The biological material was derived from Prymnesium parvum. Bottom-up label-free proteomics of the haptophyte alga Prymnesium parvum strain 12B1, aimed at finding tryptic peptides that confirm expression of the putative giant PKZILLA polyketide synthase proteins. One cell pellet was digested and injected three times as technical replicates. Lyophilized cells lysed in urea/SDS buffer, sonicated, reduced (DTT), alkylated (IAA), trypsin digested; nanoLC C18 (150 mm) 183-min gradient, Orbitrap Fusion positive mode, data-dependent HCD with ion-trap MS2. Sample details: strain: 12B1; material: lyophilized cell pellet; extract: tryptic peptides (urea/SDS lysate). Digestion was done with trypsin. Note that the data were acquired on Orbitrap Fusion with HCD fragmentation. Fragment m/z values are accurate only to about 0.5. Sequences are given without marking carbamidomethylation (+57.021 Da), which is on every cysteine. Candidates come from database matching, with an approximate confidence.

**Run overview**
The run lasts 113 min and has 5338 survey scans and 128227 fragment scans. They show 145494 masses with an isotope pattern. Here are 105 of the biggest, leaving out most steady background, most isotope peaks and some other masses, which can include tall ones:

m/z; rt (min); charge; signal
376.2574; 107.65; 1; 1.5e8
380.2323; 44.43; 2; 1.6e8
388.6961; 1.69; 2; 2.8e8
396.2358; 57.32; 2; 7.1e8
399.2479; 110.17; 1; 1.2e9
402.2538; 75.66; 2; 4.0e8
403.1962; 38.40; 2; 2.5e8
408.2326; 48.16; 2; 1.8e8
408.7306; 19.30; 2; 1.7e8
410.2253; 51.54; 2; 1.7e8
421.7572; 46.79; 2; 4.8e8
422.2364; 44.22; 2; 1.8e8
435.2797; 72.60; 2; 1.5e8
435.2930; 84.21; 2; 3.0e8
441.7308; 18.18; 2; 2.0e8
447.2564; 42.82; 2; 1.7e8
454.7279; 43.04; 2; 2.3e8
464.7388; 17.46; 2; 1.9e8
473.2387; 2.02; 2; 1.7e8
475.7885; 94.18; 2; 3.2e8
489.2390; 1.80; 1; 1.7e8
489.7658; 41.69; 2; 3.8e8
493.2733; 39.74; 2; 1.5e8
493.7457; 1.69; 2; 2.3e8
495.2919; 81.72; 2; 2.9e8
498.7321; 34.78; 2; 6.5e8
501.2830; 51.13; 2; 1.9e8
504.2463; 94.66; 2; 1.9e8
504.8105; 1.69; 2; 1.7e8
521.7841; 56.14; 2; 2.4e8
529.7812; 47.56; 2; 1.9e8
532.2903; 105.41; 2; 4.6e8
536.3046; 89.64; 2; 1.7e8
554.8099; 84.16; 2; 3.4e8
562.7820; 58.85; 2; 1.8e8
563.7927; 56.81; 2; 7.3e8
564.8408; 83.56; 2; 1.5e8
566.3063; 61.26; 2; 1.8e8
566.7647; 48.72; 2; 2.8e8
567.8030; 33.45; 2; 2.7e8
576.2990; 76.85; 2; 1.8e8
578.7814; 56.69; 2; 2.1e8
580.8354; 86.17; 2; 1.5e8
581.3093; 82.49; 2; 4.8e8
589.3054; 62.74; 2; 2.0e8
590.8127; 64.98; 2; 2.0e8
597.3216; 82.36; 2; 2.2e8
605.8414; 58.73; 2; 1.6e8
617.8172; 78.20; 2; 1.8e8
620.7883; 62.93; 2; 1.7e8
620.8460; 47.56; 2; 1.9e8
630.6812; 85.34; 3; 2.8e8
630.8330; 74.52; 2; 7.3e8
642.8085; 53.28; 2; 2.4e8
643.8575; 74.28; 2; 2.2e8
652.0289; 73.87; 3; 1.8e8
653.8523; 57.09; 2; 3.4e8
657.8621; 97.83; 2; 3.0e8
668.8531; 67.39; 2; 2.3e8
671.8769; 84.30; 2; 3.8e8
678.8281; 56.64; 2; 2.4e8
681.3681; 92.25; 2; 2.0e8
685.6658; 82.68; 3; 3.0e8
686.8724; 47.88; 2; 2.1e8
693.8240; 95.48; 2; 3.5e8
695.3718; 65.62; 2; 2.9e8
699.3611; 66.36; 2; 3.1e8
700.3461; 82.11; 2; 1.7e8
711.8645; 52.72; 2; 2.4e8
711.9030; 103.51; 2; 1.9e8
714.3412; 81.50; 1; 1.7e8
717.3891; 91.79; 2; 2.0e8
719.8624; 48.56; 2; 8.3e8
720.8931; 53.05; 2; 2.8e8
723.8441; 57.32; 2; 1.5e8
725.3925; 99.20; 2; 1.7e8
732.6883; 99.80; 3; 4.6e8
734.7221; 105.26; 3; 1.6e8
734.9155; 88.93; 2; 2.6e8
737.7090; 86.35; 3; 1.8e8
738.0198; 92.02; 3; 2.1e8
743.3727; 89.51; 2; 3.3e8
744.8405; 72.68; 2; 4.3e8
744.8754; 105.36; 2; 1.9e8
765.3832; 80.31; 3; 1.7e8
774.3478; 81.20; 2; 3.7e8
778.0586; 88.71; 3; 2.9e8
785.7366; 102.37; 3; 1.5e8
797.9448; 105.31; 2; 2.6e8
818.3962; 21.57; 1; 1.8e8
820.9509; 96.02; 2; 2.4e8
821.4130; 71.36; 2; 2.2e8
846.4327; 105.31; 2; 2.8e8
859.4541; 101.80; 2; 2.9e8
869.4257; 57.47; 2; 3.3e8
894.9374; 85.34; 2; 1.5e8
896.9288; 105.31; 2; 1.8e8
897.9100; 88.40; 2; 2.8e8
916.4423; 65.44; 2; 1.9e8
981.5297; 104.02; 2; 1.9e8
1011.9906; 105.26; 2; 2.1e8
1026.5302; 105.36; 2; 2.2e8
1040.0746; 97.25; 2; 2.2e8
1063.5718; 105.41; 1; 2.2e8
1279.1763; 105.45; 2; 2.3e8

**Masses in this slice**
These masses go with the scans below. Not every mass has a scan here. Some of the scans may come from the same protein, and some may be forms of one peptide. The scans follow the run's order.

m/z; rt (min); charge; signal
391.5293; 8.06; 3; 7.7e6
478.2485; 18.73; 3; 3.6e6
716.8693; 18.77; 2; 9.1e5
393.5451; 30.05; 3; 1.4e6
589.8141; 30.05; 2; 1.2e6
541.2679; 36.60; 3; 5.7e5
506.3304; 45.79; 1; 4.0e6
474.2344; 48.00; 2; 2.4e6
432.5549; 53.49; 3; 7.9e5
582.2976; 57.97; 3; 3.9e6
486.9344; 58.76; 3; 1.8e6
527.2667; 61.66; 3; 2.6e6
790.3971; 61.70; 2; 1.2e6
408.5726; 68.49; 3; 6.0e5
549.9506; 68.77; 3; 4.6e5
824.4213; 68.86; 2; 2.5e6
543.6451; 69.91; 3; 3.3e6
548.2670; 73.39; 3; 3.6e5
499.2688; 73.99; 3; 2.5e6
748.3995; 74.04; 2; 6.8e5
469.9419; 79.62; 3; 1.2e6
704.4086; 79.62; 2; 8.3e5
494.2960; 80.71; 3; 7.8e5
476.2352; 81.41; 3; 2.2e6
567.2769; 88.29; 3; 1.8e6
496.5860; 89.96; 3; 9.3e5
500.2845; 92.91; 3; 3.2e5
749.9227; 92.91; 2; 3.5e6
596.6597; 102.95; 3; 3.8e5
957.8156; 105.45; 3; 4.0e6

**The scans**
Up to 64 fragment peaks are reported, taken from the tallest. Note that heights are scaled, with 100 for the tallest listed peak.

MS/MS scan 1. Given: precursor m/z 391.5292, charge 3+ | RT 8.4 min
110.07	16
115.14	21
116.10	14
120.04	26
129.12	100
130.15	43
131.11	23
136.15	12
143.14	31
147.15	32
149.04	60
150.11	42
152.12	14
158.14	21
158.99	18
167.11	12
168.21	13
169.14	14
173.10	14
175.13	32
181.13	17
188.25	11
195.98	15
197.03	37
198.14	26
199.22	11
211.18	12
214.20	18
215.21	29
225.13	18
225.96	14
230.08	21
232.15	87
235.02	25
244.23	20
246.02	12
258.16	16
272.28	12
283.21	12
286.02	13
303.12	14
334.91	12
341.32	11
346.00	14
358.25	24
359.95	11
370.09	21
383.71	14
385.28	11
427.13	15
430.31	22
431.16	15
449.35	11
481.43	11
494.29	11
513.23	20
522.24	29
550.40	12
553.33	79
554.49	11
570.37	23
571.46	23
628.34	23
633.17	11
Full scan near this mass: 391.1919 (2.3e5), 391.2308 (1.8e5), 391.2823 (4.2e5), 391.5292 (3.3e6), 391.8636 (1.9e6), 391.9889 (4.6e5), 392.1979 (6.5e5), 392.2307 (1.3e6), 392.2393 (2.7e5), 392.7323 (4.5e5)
Peptide call: ERVPSM[Oxidation]FYK (prob. 35%); else DGM[Oxidation]LHIENVK picked at isotope +1 (prob. 10%)
Another sequence also explains some of the peaks.
Annotation (first sequence): 120.04 (imm F), 129.12 (y1-H2O), 136.15 (imm Y), 147.15 (y1), 258.16 (a2), 286.02 (b2), 385.28 (b3), 522.24 (y8++)

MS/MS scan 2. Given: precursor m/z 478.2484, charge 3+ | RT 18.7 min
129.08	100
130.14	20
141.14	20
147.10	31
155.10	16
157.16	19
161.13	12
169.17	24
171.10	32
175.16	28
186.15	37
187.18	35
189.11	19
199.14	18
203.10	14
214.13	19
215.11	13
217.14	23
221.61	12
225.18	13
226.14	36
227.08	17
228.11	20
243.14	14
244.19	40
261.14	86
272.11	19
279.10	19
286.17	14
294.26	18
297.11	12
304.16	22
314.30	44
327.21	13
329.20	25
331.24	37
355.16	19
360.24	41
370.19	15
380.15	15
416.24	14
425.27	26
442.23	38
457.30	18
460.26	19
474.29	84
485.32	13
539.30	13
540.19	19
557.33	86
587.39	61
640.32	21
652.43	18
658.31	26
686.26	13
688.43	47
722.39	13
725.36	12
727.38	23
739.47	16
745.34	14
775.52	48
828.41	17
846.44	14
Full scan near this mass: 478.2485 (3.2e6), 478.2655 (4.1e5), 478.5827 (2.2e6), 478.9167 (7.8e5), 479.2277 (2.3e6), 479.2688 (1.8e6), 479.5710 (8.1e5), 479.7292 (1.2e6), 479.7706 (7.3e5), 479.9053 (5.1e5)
Peptide call: KGGAQDTSTLNVNK (prob. 99%)
Annotation: 129.08 (y1-H2O), 147.10 (y1), 186.15 (b2), 221.61 (b5++), 225.18 (b3-H2O), 226.14 (b3-NH3), 243.14 (b3), 244.19 (y2-NH3), 261.14 (y2), 286.17 (a4), 294.26 (y5++), 314.30 (b4), 360.24 (y3), 425.27 (b5-NH3), 442.23 (b5), 457.30 (y4-NH3), 474.29 (y4), 539.30 (b6-H2O), 557.33 (b6), 587.39 (y5), 640.32 (b7-H2O), 658.31 (b7), 688.43 (y6), 727.38 (b8-H2O), 745.34 (b8), 775.52 (y7), 828.41 (b9-H2O), 846.44 (b9)

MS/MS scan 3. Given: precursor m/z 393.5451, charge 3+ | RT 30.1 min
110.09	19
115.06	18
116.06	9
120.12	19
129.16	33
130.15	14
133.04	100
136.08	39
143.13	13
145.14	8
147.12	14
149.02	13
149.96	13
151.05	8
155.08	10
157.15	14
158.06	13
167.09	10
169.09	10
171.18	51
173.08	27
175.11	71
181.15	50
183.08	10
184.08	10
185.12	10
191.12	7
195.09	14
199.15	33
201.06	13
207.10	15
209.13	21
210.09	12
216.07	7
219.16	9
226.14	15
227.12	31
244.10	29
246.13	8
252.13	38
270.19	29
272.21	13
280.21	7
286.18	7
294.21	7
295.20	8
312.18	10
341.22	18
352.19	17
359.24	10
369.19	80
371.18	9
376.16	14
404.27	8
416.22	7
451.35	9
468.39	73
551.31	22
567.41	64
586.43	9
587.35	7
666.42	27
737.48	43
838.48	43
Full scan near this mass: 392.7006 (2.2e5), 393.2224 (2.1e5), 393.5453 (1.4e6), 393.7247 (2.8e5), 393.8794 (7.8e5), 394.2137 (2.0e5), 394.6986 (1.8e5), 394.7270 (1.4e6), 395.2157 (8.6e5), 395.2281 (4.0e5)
Peptide call: DQPTAVVVGHR (prob. 99%)
Annotation: 110.09 (imm H), 175.11 (y1), 216.07 (a2), 226.14 (b2-H2O), 227.12 (b2-NH3), 244.10 (b2), 280.21 (y8+++), 294.21 (y2-H2O), 295.20 (y2-NH3), 312.18 (y2), 341.22 (b3), 352.19 (y3-NH3), 369.19 (y3), 468.39 (y9++ or y4), 567.41 (y5), 666.42 (y6), 737.48 (y7), 838.48 (y8)

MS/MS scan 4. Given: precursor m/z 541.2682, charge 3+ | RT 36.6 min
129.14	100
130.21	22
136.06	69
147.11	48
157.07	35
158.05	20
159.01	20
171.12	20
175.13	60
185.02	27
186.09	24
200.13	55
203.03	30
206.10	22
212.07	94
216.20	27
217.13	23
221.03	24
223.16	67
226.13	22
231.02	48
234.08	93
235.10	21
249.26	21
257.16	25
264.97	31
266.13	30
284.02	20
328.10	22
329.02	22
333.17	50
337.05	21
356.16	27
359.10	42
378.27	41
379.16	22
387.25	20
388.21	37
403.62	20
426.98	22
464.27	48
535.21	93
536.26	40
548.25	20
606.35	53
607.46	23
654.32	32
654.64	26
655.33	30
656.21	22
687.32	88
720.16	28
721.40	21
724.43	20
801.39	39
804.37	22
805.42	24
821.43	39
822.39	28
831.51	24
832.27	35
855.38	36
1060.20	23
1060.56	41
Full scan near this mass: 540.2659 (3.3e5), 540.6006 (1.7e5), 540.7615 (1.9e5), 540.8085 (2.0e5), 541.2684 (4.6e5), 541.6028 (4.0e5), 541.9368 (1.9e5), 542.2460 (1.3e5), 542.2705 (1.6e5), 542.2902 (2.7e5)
Peptide call: KHATDTFTNAAMVSK (prob. 99%)
Annotation: 129.14 (y1-H2O), 147.11 (y1), 216.20 (y2-H2O), 234.08 (y2), 333.17 (y3), 337.05 (b3), 464.27 (y4), 535.21 (y5 or y10++), 606.35 (y6), 607.46 (y6 iso1), 654.32 (b6), 801.39 (b7), 804.37 (y8-NH3), 821.43 (y8)

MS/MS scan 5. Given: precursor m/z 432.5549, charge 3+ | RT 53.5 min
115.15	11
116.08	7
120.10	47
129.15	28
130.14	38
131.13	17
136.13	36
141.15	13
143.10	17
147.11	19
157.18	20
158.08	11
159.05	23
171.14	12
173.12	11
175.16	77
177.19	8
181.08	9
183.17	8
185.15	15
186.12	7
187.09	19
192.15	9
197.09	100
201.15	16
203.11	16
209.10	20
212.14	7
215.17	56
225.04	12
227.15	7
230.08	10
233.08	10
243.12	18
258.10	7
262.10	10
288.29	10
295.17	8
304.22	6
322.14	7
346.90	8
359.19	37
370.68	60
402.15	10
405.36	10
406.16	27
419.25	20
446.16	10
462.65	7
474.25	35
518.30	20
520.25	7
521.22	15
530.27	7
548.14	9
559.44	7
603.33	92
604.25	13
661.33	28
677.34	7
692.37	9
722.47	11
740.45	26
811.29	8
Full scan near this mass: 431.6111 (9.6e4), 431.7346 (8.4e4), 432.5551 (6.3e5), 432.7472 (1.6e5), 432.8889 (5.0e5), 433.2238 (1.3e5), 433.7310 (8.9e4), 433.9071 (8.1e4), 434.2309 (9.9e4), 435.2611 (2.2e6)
Peptide call: ELELAHEDAIR (prob. 99%)
Annotation: 175.16 (y1), 215.17 (a2), 243.12 (b2), 288.29 (y2), 359.19 (y3), 370.68 (y6++), 406.16 (y7++), 462.65 (y8++), 474.25 (y4), 603.33 (y5), 604.25 (y5 iso1), 740.45 (y6)

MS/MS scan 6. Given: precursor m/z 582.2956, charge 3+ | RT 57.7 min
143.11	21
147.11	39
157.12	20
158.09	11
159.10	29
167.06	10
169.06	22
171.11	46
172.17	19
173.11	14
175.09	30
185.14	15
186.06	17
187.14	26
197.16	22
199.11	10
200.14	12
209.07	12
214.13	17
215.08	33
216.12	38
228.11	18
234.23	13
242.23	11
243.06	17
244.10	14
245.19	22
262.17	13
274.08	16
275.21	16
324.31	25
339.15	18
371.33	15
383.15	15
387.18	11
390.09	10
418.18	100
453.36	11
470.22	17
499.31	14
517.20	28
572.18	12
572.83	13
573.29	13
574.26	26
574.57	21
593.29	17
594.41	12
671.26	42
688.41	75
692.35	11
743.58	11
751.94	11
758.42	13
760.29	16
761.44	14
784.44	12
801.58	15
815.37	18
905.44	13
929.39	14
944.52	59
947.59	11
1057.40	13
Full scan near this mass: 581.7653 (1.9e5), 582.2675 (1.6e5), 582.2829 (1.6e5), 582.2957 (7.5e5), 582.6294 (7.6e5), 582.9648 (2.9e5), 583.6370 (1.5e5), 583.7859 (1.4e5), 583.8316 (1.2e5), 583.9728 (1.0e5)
Peptide call: KVGDDGVSGELNGVGVSR (prob. 99%)
Annotation: 143.11 (b3++), 157.12 (y1-H2O), 175.09 (y1), 200.14 (a2), 228.11 (b2), 262.17 (y2), 383.15 (b4-NH3), 418.18 (y4), 517.20 (y5), 572.18 (b6), 574.26 (y6), 671.26 (b7), 688.41 (y7), 758.42 (b8), 784.44 (y8-NH3), 815.37 (b9), 944.52 (b10), 1057.40 (b11)

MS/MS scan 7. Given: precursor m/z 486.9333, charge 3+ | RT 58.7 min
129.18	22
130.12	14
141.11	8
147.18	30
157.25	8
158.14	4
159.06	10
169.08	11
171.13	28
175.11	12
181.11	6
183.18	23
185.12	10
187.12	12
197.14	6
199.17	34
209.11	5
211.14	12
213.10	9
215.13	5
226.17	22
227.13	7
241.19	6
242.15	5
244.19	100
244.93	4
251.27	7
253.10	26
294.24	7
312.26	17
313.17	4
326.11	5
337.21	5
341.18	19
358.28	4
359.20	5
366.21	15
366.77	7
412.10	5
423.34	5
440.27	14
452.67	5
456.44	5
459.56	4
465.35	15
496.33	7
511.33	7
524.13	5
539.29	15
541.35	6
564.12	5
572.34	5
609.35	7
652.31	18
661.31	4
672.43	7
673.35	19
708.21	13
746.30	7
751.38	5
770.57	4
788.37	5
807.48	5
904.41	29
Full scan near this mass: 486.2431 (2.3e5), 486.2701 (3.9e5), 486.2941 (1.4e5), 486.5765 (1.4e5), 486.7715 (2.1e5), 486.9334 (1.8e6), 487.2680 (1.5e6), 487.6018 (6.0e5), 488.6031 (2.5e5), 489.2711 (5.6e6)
Peptide call: TPLPDQVVIHDPK (prob. 99%)
Annotation: 129.18 (y1-H2O), 147.18 (y1), 171.13 (a2), 181.11 (b2-H2O), 199.17 (b2), 226.17 (y2-H2O), 244.19 (y2), 294.24 (b3-H2O), 312.26 (b3), 341.18 (y3-H2O), 359.20 (y3), 496.33 (y4), 609.35 (y5), 652.31 (b6), 751.38 (b7), 807.48 (y7)

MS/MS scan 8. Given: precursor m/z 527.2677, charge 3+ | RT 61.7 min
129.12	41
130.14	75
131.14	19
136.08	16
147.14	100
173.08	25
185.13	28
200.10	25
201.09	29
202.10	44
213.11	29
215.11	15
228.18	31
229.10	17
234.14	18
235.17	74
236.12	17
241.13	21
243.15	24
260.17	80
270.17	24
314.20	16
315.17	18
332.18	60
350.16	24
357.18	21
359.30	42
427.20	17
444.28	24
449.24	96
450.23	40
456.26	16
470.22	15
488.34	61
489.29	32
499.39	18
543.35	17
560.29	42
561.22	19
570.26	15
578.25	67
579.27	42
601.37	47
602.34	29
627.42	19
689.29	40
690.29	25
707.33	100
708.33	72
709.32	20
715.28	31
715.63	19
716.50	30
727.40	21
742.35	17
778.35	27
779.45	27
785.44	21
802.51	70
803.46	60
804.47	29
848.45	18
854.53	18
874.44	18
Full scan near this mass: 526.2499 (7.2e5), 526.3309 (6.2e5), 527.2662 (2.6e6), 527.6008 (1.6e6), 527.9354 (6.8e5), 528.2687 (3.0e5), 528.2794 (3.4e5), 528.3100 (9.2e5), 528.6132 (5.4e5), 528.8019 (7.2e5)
Peptide call: HPDVEEASNLEVIK (prob. 99%)
Annotation: 129.12 (y1-H2O), 147.14 (y1), 235.17 (b2), 243.15 (y2-NH3), 260.17 (y2), 332.18 (b3-H2O), 350.16 (b3), 359.30 (y3), 449.24 (b4), 450.23 (b4 iso1), 488.34 (y4), 560.29 (b5-H2O), 561.22 (b5-H2O iso1), 578.25 (b5), 601.37 (y5), 689.29 (b6-H2O), 707.33 (b6), 778.35 (b7), 785.44 (y7-NH3), 802.51 (y7)

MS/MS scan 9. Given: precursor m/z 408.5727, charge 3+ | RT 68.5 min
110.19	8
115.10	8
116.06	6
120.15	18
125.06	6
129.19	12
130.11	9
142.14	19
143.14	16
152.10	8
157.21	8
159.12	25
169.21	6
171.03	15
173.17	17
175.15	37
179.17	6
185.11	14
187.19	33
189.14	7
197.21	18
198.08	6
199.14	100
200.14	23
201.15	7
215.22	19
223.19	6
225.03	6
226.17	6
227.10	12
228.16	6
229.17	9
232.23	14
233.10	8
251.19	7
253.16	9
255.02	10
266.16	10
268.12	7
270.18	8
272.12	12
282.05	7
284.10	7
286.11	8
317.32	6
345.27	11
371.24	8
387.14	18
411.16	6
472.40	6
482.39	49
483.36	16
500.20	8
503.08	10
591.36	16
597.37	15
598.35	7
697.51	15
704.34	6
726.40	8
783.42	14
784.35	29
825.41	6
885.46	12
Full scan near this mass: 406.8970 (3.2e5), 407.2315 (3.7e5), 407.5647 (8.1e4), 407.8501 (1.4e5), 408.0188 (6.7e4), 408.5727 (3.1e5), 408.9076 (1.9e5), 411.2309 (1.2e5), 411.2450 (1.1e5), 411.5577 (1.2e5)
Peptide call: LILTSVDHLGR (prob. 99%)
Annotation: 110.19 (imm H), 157.21 (y1-H2O), 173.17 (y3++), 175.15 (y1), 199.14 (a2), 232.23 (y2), 345.27 (y3), 482.39 (y4), 483.36 (y4 iso1), 597.37 (y5), 598.35 (y5 iso1), 783.42 (y7)

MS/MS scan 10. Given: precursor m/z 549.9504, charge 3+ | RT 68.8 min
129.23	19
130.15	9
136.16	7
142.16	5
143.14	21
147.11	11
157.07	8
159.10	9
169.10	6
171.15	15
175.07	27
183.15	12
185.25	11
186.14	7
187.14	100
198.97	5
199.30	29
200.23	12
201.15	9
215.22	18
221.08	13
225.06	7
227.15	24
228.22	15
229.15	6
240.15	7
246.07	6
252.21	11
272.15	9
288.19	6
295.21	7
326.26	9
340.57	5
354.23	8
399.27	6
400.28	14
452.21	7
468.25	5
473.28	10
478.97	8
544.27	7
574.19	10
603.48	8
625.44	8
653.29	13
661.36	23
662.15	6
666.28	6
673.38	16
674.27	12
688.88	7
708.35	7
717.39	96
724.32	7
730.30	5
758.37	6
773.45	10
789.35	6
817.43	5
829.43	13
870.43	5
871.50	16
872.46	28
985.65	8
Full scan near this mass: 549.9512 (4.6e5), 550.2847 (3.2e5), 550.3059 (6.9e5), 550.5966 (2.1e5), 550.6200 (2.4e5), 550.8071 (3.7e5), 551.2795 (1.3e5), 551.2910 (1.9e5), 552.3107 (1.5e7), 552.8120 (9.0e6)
Peptide call: AAQQSPTFGVSTLQGR (prob. 99%)
Annotation: 143.14 (b2), 157.07 (y1-H2O), 175.07 (y1), 399.27 (b4), 400.28 (y8-H2O++), 468.25 (b5-H2O), 473.28 (y4), 574.19 (y5), 625.44 (y12++), 661.36 (y6), 666.28 (b7-H2O), 817.43 (y8), 870.43 (b9-H2O)

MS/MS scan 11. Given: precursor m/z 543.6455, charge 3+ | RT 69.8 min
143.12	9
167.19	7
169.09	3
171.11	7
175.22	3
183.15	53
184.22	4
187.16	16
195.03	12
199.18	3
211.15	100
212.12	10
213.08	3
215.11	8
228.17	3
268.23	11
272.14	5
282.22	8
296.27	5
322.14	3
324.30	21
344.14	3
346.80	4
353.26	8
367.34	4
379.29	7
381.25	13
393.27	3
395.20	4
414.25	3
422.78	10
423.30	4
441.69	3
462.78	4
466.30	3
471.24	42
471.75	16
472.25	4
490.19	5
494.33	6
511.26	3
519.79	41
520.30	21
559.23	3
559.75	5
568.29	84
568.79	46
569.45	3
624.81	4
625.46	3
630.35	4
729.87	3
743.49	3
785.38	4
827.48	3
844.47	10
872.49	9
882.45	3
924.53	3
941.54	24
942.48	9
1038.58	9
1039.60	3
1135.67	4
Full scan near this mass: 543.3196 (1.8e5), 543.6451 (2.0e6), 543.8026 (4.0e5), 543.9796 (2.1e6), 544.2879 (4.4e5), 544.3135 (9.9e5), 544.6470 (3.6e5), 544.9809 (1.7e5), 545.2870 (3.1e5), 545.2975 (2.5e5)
Peptide call: VAPLIPPPPTSMRPR (prob. 99%)
Annotation: 143.12 (a2), 171.11 (b2), 175.22 (y1), 268.23 (b3), 272.14 (y2), 282.22 (y7+++), 353.26 (a4), 381.25 (b4), 393.27 (b8++), 422.78 (y7++), 471.24 (y8++), 494.33 (b5), 519.79 (y9++), 568.29 (y10++), 624.81 (y11++), 729.87 (y13++), 785.38 (b8), 827.48 (y7-NH3), 844.47 (y7), 882.45 (b9), 924.53 (y8-NH3), 941.54 (y8), 942.48 (y8 iso1), 1038.58 (y9), 1039.60 (y9 iso1), 1135.67 (y10)

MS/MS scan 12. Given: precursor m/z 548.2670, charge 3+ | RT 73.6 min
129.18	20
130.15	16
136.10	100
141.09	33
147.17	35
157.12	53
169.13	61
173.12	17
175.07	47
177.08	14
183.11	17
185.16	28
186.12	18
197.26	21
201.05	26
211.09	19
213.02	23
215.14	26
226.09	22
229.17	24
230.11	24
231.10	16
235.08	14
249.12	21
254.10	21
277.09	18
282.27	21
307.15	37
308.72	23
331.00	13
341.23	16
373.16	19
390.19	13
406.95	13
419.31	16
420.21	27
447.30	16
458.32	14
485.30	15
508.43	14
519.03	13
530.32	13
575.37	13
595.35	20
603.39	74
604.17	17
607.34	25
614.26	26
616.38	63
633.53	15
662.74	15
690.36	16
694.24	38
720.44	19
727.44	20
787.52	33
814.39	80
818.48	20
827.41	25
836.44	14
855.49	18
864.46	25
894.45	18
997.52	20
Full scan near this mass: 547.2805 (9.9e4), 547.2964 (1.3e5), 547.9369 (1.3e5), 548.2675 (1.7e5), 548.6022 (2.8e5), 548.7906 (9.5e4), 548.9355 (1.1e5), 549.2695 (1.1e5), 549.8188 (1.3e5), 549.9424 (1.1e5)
Peptide call: KFCEEIGYPVICK (prob. 99%)
Annotation: 136.10 (imm Y), 147.17 (y1), 307.15 (y2), 308.72 (y5++), 390.19 (y6++), 420.21 (y3), 603.39 (b10-H2O++), 616.38 (y5), 694.24 (b5), 836.44 (y7), 864.46 (b7)

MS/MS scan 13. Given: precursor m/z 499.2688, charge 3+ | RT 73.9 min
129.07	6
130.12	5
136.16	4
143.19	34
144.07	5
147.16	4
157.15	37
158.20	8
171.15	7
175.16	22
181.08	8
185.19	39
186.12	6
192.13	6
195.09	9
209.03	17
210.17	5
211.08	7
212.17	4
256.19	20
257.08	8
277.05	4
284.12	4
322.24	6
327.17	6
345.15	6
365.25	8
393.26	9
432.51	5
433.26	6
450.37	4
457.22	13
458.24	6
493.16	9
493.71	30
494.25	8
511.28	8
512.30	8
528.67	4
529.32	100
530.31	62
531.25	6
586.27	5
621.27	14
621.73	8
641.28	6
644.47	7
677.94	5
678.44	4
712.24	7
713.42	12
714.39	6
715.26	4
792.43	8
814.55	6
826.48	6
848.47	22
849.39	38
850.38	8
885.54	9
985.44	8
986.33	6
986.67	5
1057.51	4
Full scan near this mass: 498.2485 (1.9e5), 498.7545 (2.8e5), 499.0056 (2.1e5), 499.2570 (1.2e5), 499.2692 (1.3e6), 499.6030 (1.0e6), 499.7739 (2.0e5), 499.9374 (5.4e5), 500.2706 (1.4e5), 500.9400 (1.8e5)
Peptide call: AAIALAHGFDPSAVR (prob. 99%)
Annotation: 143.19 (b2), 157.15 (y1-H2O), 175.16 (y1), 256.19 (b3 or y2-H2O), 512.30 (y5-NH3), 529.32 (y5), 621.27 (y12++), 644.47 (y6), 848.47 (y8), 985.44 (y9), 986.33 (y9 iso1)

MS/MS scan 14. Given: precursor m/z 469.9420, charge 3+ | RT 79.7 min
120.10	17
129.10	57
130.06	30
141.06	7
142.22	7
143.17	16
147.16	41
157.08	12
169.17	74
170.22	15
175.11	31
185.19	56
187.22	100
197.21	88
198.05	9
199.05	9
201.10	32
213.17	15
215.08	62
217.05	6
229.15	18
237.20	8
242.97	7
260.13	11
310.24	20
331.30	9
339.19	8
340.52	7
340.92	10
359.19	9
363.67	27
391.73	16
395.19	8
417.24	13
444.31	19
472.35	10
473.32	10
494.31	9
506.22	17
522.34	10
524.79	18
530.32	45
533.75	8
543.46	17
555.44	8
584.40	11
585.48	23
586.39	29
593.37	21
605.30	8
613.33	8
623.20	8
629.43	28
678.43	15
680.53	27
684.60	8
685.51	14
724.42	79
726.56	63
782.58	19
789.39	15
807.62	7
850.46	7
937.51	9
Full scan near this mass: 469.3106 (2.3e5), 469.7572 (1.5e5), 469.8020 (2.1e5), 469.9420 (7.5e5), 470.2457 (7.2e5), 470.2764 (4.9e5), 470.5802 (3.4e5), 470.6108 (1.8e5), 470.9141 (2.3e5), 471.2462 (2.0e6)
Peptide call: ELVESGIHVLAIK (prob. 99%)
Annotation: 129.10 (y1-H2O), 147.16 (y1), 215.08 (a2), 242.97 (b2), 260.13 (y2), 331.30 (y3), 340.92 (y6++), 444.31 (y4), 530.32 (b10-H2O++ or a5), 533.75 (y10++), 543.46 (y5), 680.53 (y6), 850.46 (y8), 937.51 (y9)

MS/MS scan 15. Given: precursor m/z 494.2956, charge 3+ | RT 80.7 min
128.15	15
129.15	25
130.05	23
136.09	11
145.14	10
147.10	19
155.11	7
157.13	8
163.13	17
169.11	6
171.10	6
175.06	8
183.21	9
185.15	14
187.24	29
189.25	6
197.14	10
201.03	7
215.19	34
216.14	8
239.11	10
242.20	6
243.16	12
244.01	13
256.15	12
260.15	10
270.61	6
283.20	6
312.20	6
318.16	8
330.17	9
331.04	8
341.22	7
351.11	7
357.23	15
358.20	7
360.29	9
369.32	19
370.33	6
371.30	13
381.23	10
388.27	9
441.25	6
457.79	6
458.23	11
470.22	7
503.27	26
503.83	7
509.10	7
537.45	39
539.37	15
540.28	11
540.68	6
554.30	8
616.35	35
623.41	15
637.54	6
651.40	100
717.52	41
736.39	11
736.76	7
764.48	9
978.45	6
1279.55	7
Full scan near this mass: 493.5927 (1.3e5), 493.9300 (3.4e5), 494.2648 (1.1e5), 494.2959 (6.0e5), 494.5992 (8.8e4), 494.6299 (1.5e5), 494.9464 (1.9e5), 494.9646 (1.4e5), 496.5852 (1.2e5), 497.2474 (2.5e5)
Peptide call: VRLPANITIDQLK (prob. 99%)
Annotation: 129.15 (y1-H2O), 147.10 (y1), 185.15 (b3++), 239.11 (b2-NH3), 242.20 (y2-H2O), 243.16 (y2-NH3), 256.15 (b2), 260.15 (y2), 341.22 (a3), 369.32 (b3), 371.30 (y3-NH3), 388.27 (y3), 503.27 (y4), 537.45 (b5), 616.35 (y5), 651.40 (b6), 717.52 (y6), 764.48 (b7)

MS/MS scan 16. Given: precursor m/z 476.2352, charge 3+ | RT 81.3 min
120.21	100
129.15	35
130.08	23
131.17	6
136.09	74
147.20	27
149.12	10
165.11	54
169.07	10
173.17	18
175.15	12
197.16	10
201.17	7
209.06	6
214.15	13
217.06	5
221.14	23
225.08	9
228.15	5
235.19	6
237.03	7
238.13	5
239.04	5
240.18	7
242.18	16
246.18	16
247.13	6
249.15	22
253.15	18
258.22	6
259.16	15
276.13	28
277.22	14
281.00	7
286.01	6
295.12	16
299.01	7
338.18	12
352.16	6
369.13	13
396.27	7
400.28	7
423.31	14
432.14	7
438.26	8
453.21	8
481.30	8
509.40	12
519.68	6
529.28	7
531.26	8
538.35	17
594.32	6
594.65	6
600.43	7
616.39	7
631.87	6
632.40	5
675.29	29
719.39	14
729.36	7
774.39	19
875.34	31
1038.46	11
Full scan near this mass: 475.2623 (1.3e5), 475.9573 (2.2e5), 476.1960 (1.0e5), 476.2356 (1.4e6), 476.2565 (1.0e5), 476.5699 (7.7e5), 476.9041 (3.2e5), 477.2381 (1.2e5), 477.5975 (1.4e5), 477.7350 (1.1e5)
Peptide call: FQLYTVHDFEK (prob. 99%)
Annotation: 120.21 (imm F), 129.15 (y1-H2O), 136.09 (imm Y), 147.20 (y1), 276.13 (y2 or b2), 338.18 (y5++), 423.31 (y3), 438.26 (y7++), 519.68 (y8++), 538.35 (y4), 675.29 (y5), 774.39 (y6), 875.34 (y7), 1038.46 (y8)

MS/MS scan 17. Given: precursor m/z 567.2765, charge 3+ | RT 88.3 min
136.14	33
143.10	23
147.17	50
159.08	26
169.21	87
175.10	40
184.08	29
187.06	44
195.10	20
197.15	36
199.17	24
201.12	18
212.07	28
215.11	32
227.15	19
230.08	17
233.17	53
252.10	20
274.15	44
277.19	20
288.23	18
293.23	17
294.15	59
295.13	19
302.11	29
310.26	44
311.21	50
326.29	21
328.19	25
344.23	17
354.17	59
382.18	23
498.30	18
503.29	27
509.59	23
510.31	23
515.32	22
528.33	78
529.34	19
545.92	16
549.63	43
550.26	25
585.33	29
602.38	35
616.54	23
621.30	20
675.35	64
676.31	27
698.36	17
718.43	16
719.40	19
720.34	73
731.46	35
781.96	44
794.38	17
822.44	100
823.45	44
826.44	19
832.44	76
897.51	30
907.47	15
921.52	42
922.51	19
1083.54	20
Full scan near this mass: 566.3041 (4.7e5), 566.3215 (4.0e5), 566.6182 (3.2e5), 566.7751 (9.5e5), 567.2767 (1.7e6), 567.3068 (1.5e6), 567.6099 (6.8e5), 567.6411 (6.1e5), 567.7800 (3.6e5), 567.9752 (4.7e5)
Peptide call: VDLMGTGEAQLSHWR (prob. 99%)
Annotation: 159.08 (imm W), 175.10 (y1), 187.06 (a2), 197.15 (b2-H2O), 215.11 (b2), 293.23 (y4++), 328.19 (b3), 344.23 (y2-NH3), 498.30 (y3), 585.33 (y4), 621.30 (y11++), 698.36 (y5), 826.44 (y6), 897.51 (y7), 1083.54 (y9)

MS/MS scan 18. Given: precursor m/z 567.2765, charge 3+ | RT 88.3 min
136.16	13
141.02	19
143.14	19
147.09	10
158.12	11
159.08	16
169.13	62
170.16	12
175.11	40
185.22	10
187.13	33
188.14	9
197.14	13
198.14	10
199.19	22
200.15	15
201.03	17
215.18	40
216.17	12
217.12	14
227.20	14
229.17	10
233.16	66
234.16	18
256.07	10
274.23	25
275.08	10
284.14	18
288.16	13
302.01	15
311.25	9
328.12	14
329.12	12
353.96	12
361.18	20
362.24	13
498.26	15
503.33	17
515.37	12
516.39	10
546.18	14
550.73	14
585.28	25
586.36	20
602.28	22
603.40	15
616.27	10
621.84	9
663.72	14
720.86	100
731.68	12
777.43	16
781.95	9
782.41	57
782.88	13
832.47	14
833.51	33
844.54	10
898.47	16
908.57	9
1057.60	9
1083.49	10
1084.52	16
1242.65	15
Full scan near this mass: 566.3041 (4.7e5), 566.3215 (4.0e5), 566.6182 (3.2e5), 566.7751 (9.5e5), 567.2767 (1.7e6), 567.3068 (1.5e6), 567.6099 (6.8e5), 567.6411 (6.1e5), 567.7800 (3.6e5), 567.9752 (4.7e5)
The same precursor as scan 17 and at about the same time. Shared peaks include that scan's b2, b3, y1, y3, y4 and y9.
Peptide call: VDLMGTGEAQLSHWR (prob. 99%)
Annotation: 158.12 (y1-NH3), 159.08 (imm W), 175.11 (y1), 187.13 (a2), 197.14 (b2-H2O), 215.18 (b2), 328.12 (b3), 361.18 (y2), 498.26 (y3), 585.28 (y4), 602.28 (b12++), 1083.49 (y9)

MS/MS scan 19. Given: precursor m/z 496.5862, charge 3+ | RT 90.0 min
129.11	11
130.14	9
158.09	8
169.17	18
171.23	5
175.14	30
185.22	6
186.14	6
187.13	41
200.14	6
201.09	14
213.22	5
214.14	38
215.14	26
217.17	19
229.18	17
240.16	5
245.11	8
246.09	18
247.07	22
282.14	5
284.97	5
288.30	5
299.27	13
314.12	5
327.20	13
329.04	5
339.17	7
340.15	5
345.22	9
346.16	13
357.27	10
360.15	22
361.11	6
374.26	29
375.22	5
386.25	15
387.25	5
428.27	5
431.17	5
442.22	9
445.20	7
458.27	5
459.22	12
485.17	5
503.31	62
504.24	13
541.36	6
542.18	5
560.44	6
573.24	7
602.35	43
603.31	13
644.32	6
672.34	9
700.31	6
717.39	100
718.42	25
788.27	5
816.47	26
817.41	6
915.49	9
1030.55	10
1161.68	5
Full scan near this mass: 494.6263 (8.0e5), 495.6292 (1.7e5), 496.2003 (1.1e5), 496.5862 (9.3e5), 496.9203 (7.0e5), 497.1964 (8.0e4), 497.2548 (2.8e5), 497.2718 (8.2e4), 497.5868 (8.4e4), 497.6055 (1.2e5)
Peptide call: GGVIMDVVDVEQAR (prob. 99%)
Annotation: 158.09 (y1-NH3), 175.14 (y1), 214.14 (b3), 229.18 (y2-NH3), 246.09 (y2), 299.27 (a4), 327.20 (b4), 357.27 (y3-NH3), 374.26 (y3), 375.22 (y3 iso1), 386.25 (b8++), 485.17 (y4-H2O), 503.31 (y4), 504.24 (y4 iso1), 573.24 (b6), 602.35 (y5), 603.31 (y5 iso1), 672.34 (b7), 700.31 (y6-NH3), 717.39 (y6), 718.42 (y6 iso1), 816.47 (y7), 817.41 (y7 iso1), 915.49 (y8), 1030.55 (y9), 1161.68 (y10)

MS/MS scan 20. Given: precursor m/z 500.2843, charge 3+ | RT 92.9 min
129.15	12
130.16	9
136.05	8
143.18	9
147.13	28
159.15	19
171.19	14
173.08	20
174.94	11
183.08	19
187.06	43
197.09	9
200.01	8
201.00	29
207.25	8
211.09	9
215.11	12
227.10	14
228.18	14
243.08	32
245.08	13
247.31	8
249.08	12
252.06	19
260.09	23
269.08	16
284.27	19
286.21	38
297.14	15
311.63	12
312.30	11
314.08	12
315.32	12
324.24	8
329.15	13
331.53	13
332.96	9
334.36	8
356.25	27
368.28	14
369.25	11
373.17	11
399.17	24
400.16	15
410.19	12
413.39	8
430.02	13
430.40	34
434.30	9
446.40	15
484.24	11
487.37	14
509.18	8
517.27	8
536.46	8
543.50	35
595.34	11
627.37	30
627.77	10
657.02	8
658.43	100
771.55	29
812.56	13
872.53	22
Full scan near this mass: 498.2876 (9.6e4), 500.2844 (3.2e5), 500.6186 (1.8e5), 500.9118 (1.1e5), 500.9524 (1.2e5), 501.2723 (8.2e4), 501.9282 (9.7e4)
Peptide call: LNQAEATIDLGLIK (prob. 99%)
Annotation: 129.15 (y1-H2O), 147.13 (y1), 187.06 (y3++), 228.18 (b2), 356.25 (b3), 430.40 (y4), 543.50 (y5), 627.37 (b6), 658.43 (y6), 771.55 (y7), 872.53 (y8)

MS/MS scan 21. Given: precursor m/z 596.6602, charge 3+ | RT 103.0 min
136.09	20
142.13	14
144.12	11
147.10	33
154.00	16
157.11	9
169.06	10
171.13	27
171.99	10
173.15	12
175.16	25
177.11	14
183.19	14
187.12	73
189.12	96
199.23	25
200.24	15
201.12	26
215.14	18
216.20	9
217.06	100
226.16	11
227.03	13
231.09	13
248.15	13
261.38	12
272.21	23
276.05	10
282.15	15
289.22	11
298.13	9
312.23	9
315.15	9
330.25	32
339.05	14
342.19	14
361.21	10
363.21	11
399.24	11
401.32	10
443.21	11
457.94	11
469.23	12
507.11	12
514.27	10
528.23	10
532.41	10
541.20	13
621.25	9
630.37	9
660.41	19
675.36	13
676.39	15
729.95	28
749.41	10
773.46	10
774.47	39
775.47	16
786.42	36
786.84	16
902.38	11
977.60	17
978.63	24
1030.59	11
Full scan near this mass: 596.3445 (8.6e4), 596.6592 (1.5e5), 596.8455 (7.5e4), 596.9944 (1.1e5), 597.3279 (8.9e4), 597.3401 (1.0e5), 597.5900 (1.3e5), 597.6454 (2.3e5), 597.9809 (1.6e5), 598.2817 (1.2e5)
Peptide call: SELLDTVQKVEGQLTK (prob. 99%)
Annotation: 147.10 (y1), 189.12 (a2), 217.06 (b2), 231.09 (y2-NH3), 248.15 (y2), 312.23 (b3-H2O), 330.25 (b3), 361.21 (y3), 443.21 (b4), 675.36 (y6), 729.95 (y13++), 774.47 (y7), 775.47 (y7 iso1), 786.42 (y14++), 902.38 (y8), 1030.59 (y9)

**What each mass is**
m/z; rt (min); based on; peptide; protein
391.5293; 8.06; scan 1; ERVPSM[Oxidation]FYK (only a guess); PIPK domain-containing protein (A0AB34K9N1), if the peptide is right
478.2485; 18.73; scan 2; KGGAQDTSTLNVNK; cGMP-dependent protein kinase (A0AB34ILH4)
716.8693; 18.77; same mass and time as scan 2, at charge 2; KGGAQDTSTLNVNK; cGMP-dependent protein kinase (A0AB34ILH4)
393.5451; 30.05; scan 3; DQPTAVVVGHR; cGMP-dependent protein kinase (A0AB34ILH4)
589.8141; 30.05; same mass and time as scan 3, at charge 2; DQPTAVVVGHR; cGMP-dependent protein kinase (A0AB34ILH4)
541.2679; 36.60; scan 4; KHATDTFTNAAMVSK; Glycosyl transferase family 1 domain-containing protein (A0AB34J6M2)
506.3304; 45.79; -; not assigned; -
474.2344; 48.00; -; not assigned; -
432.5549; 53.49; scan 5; ELELAHEDAIR; Growth arrest-specific protein 8 domain-containing protein (A0AB34ICU0)
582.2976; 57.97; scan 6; KVGDDGVSGELNGVGVSR; Acyl-CoA dehydrogenase (A0AB34JW50)
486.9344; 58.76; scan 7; TPLPDQVVIHDPK; 40S ribosomal protein S3 (A0AB34K8H5)
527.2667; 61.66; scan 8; HPDVEEASNLEVIK; Plectin/eS10 N-terminal domain-containing protein (A0AB34JRI6)
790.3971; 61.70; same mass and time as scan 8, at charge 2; HPDVEEASNLEVIK; Plectin/eS10 N-terminal domain-containing protein (A0AB34JRI6)
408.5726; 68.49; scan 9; LILTSVDHLGR; UTP--glucose-1-phosphate uridylyltransferase (A0AB34IVV8)
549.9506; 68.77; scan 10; AAQQSPTFGVSTLQGR; PPM-type phosphatase domain-containing protein (A0AB34JHV5)
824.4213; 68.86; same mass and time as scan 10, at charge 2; AAQQSPTFGVSTLQGR; PPM-type phosphatase domain-containing protein (A0AB34JHV5)
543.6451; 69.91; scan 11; VAPLIPPPPTSMRPR; Pyruvate carboxylase (A0AB34K658)
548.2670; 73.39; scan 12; KFCEEIGYPVICK; Pyruvate carboxylase (A0AB34K658)
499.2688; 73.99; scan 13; AAIALAHGFDPSAVR; Ubiquitin-like domain-containing protein (A0AB34JWK9)
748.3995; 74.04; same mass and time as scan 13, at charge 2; AAIALAHGFDPSAVR; Ubiquitin-like domain-containing protein (A0AB34JWK9)
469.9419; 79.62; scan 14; ELVESGIHVLAIK; Pyruvate carboxylase (A0AB34K658)
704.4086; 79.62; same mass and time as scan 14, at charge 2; ELVESGIHVLAIK; Pyruvate carboxylase (A0AB34K658)
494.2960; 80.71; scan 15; VRLPANITIDQLK; RRM domain-containing protein (A0AB34KE32)
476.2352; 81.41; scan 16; FQLYTVHDFEK; Acyl-CoA dehydrogenase (A0AB34JW50)
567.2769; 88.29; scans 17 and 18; VDLMGTGEAQLSHWR; Apple domain-containing protein (A0AB34K2C5)
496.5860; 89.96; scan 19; GGVIMDVVDVEQAR; pyridoxal 5'-phosphate synthase (glutamine hydrolyzing) (A0AB34J3T8)
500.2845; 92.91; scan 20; LNQAEATIDLGLIK; Fibronectin type-III domain-containing protein (A0AB34ILV7)
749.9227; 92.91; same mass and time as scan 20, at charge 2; LNQAEATIDLGLIK; Fibronectin type-III domain-containing protein (A0AB34ILV7)
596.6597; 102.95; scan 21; SELLDTVQKVEGQLTK; DUF4200 domain-containing protein (A0AB34I8U0)
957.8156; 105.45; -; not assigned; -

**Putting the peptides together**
- Scans 2 and 3: 2 peptides of cGMP-dependent protein kinase (AB1Y20_012674, A0AB34ILH4). These scans cover residues 250-263 and 475-485 of its 1065 residues.
- Scans 6 and 16: 2 peptides of Acyl-CoA dehydrogenase (AB1Y20_015224, A0AB34JW50). These scans cover residues 35-45 and 259-276 of its 633 residues.
- Scans 11, 12 and 14: 3 peptides of Pyruvate carboxylase (AB1Y20_000691, A0AB34K658). These scans cover residues 191-203, 542-556 and 746-758 of its 1194 residues.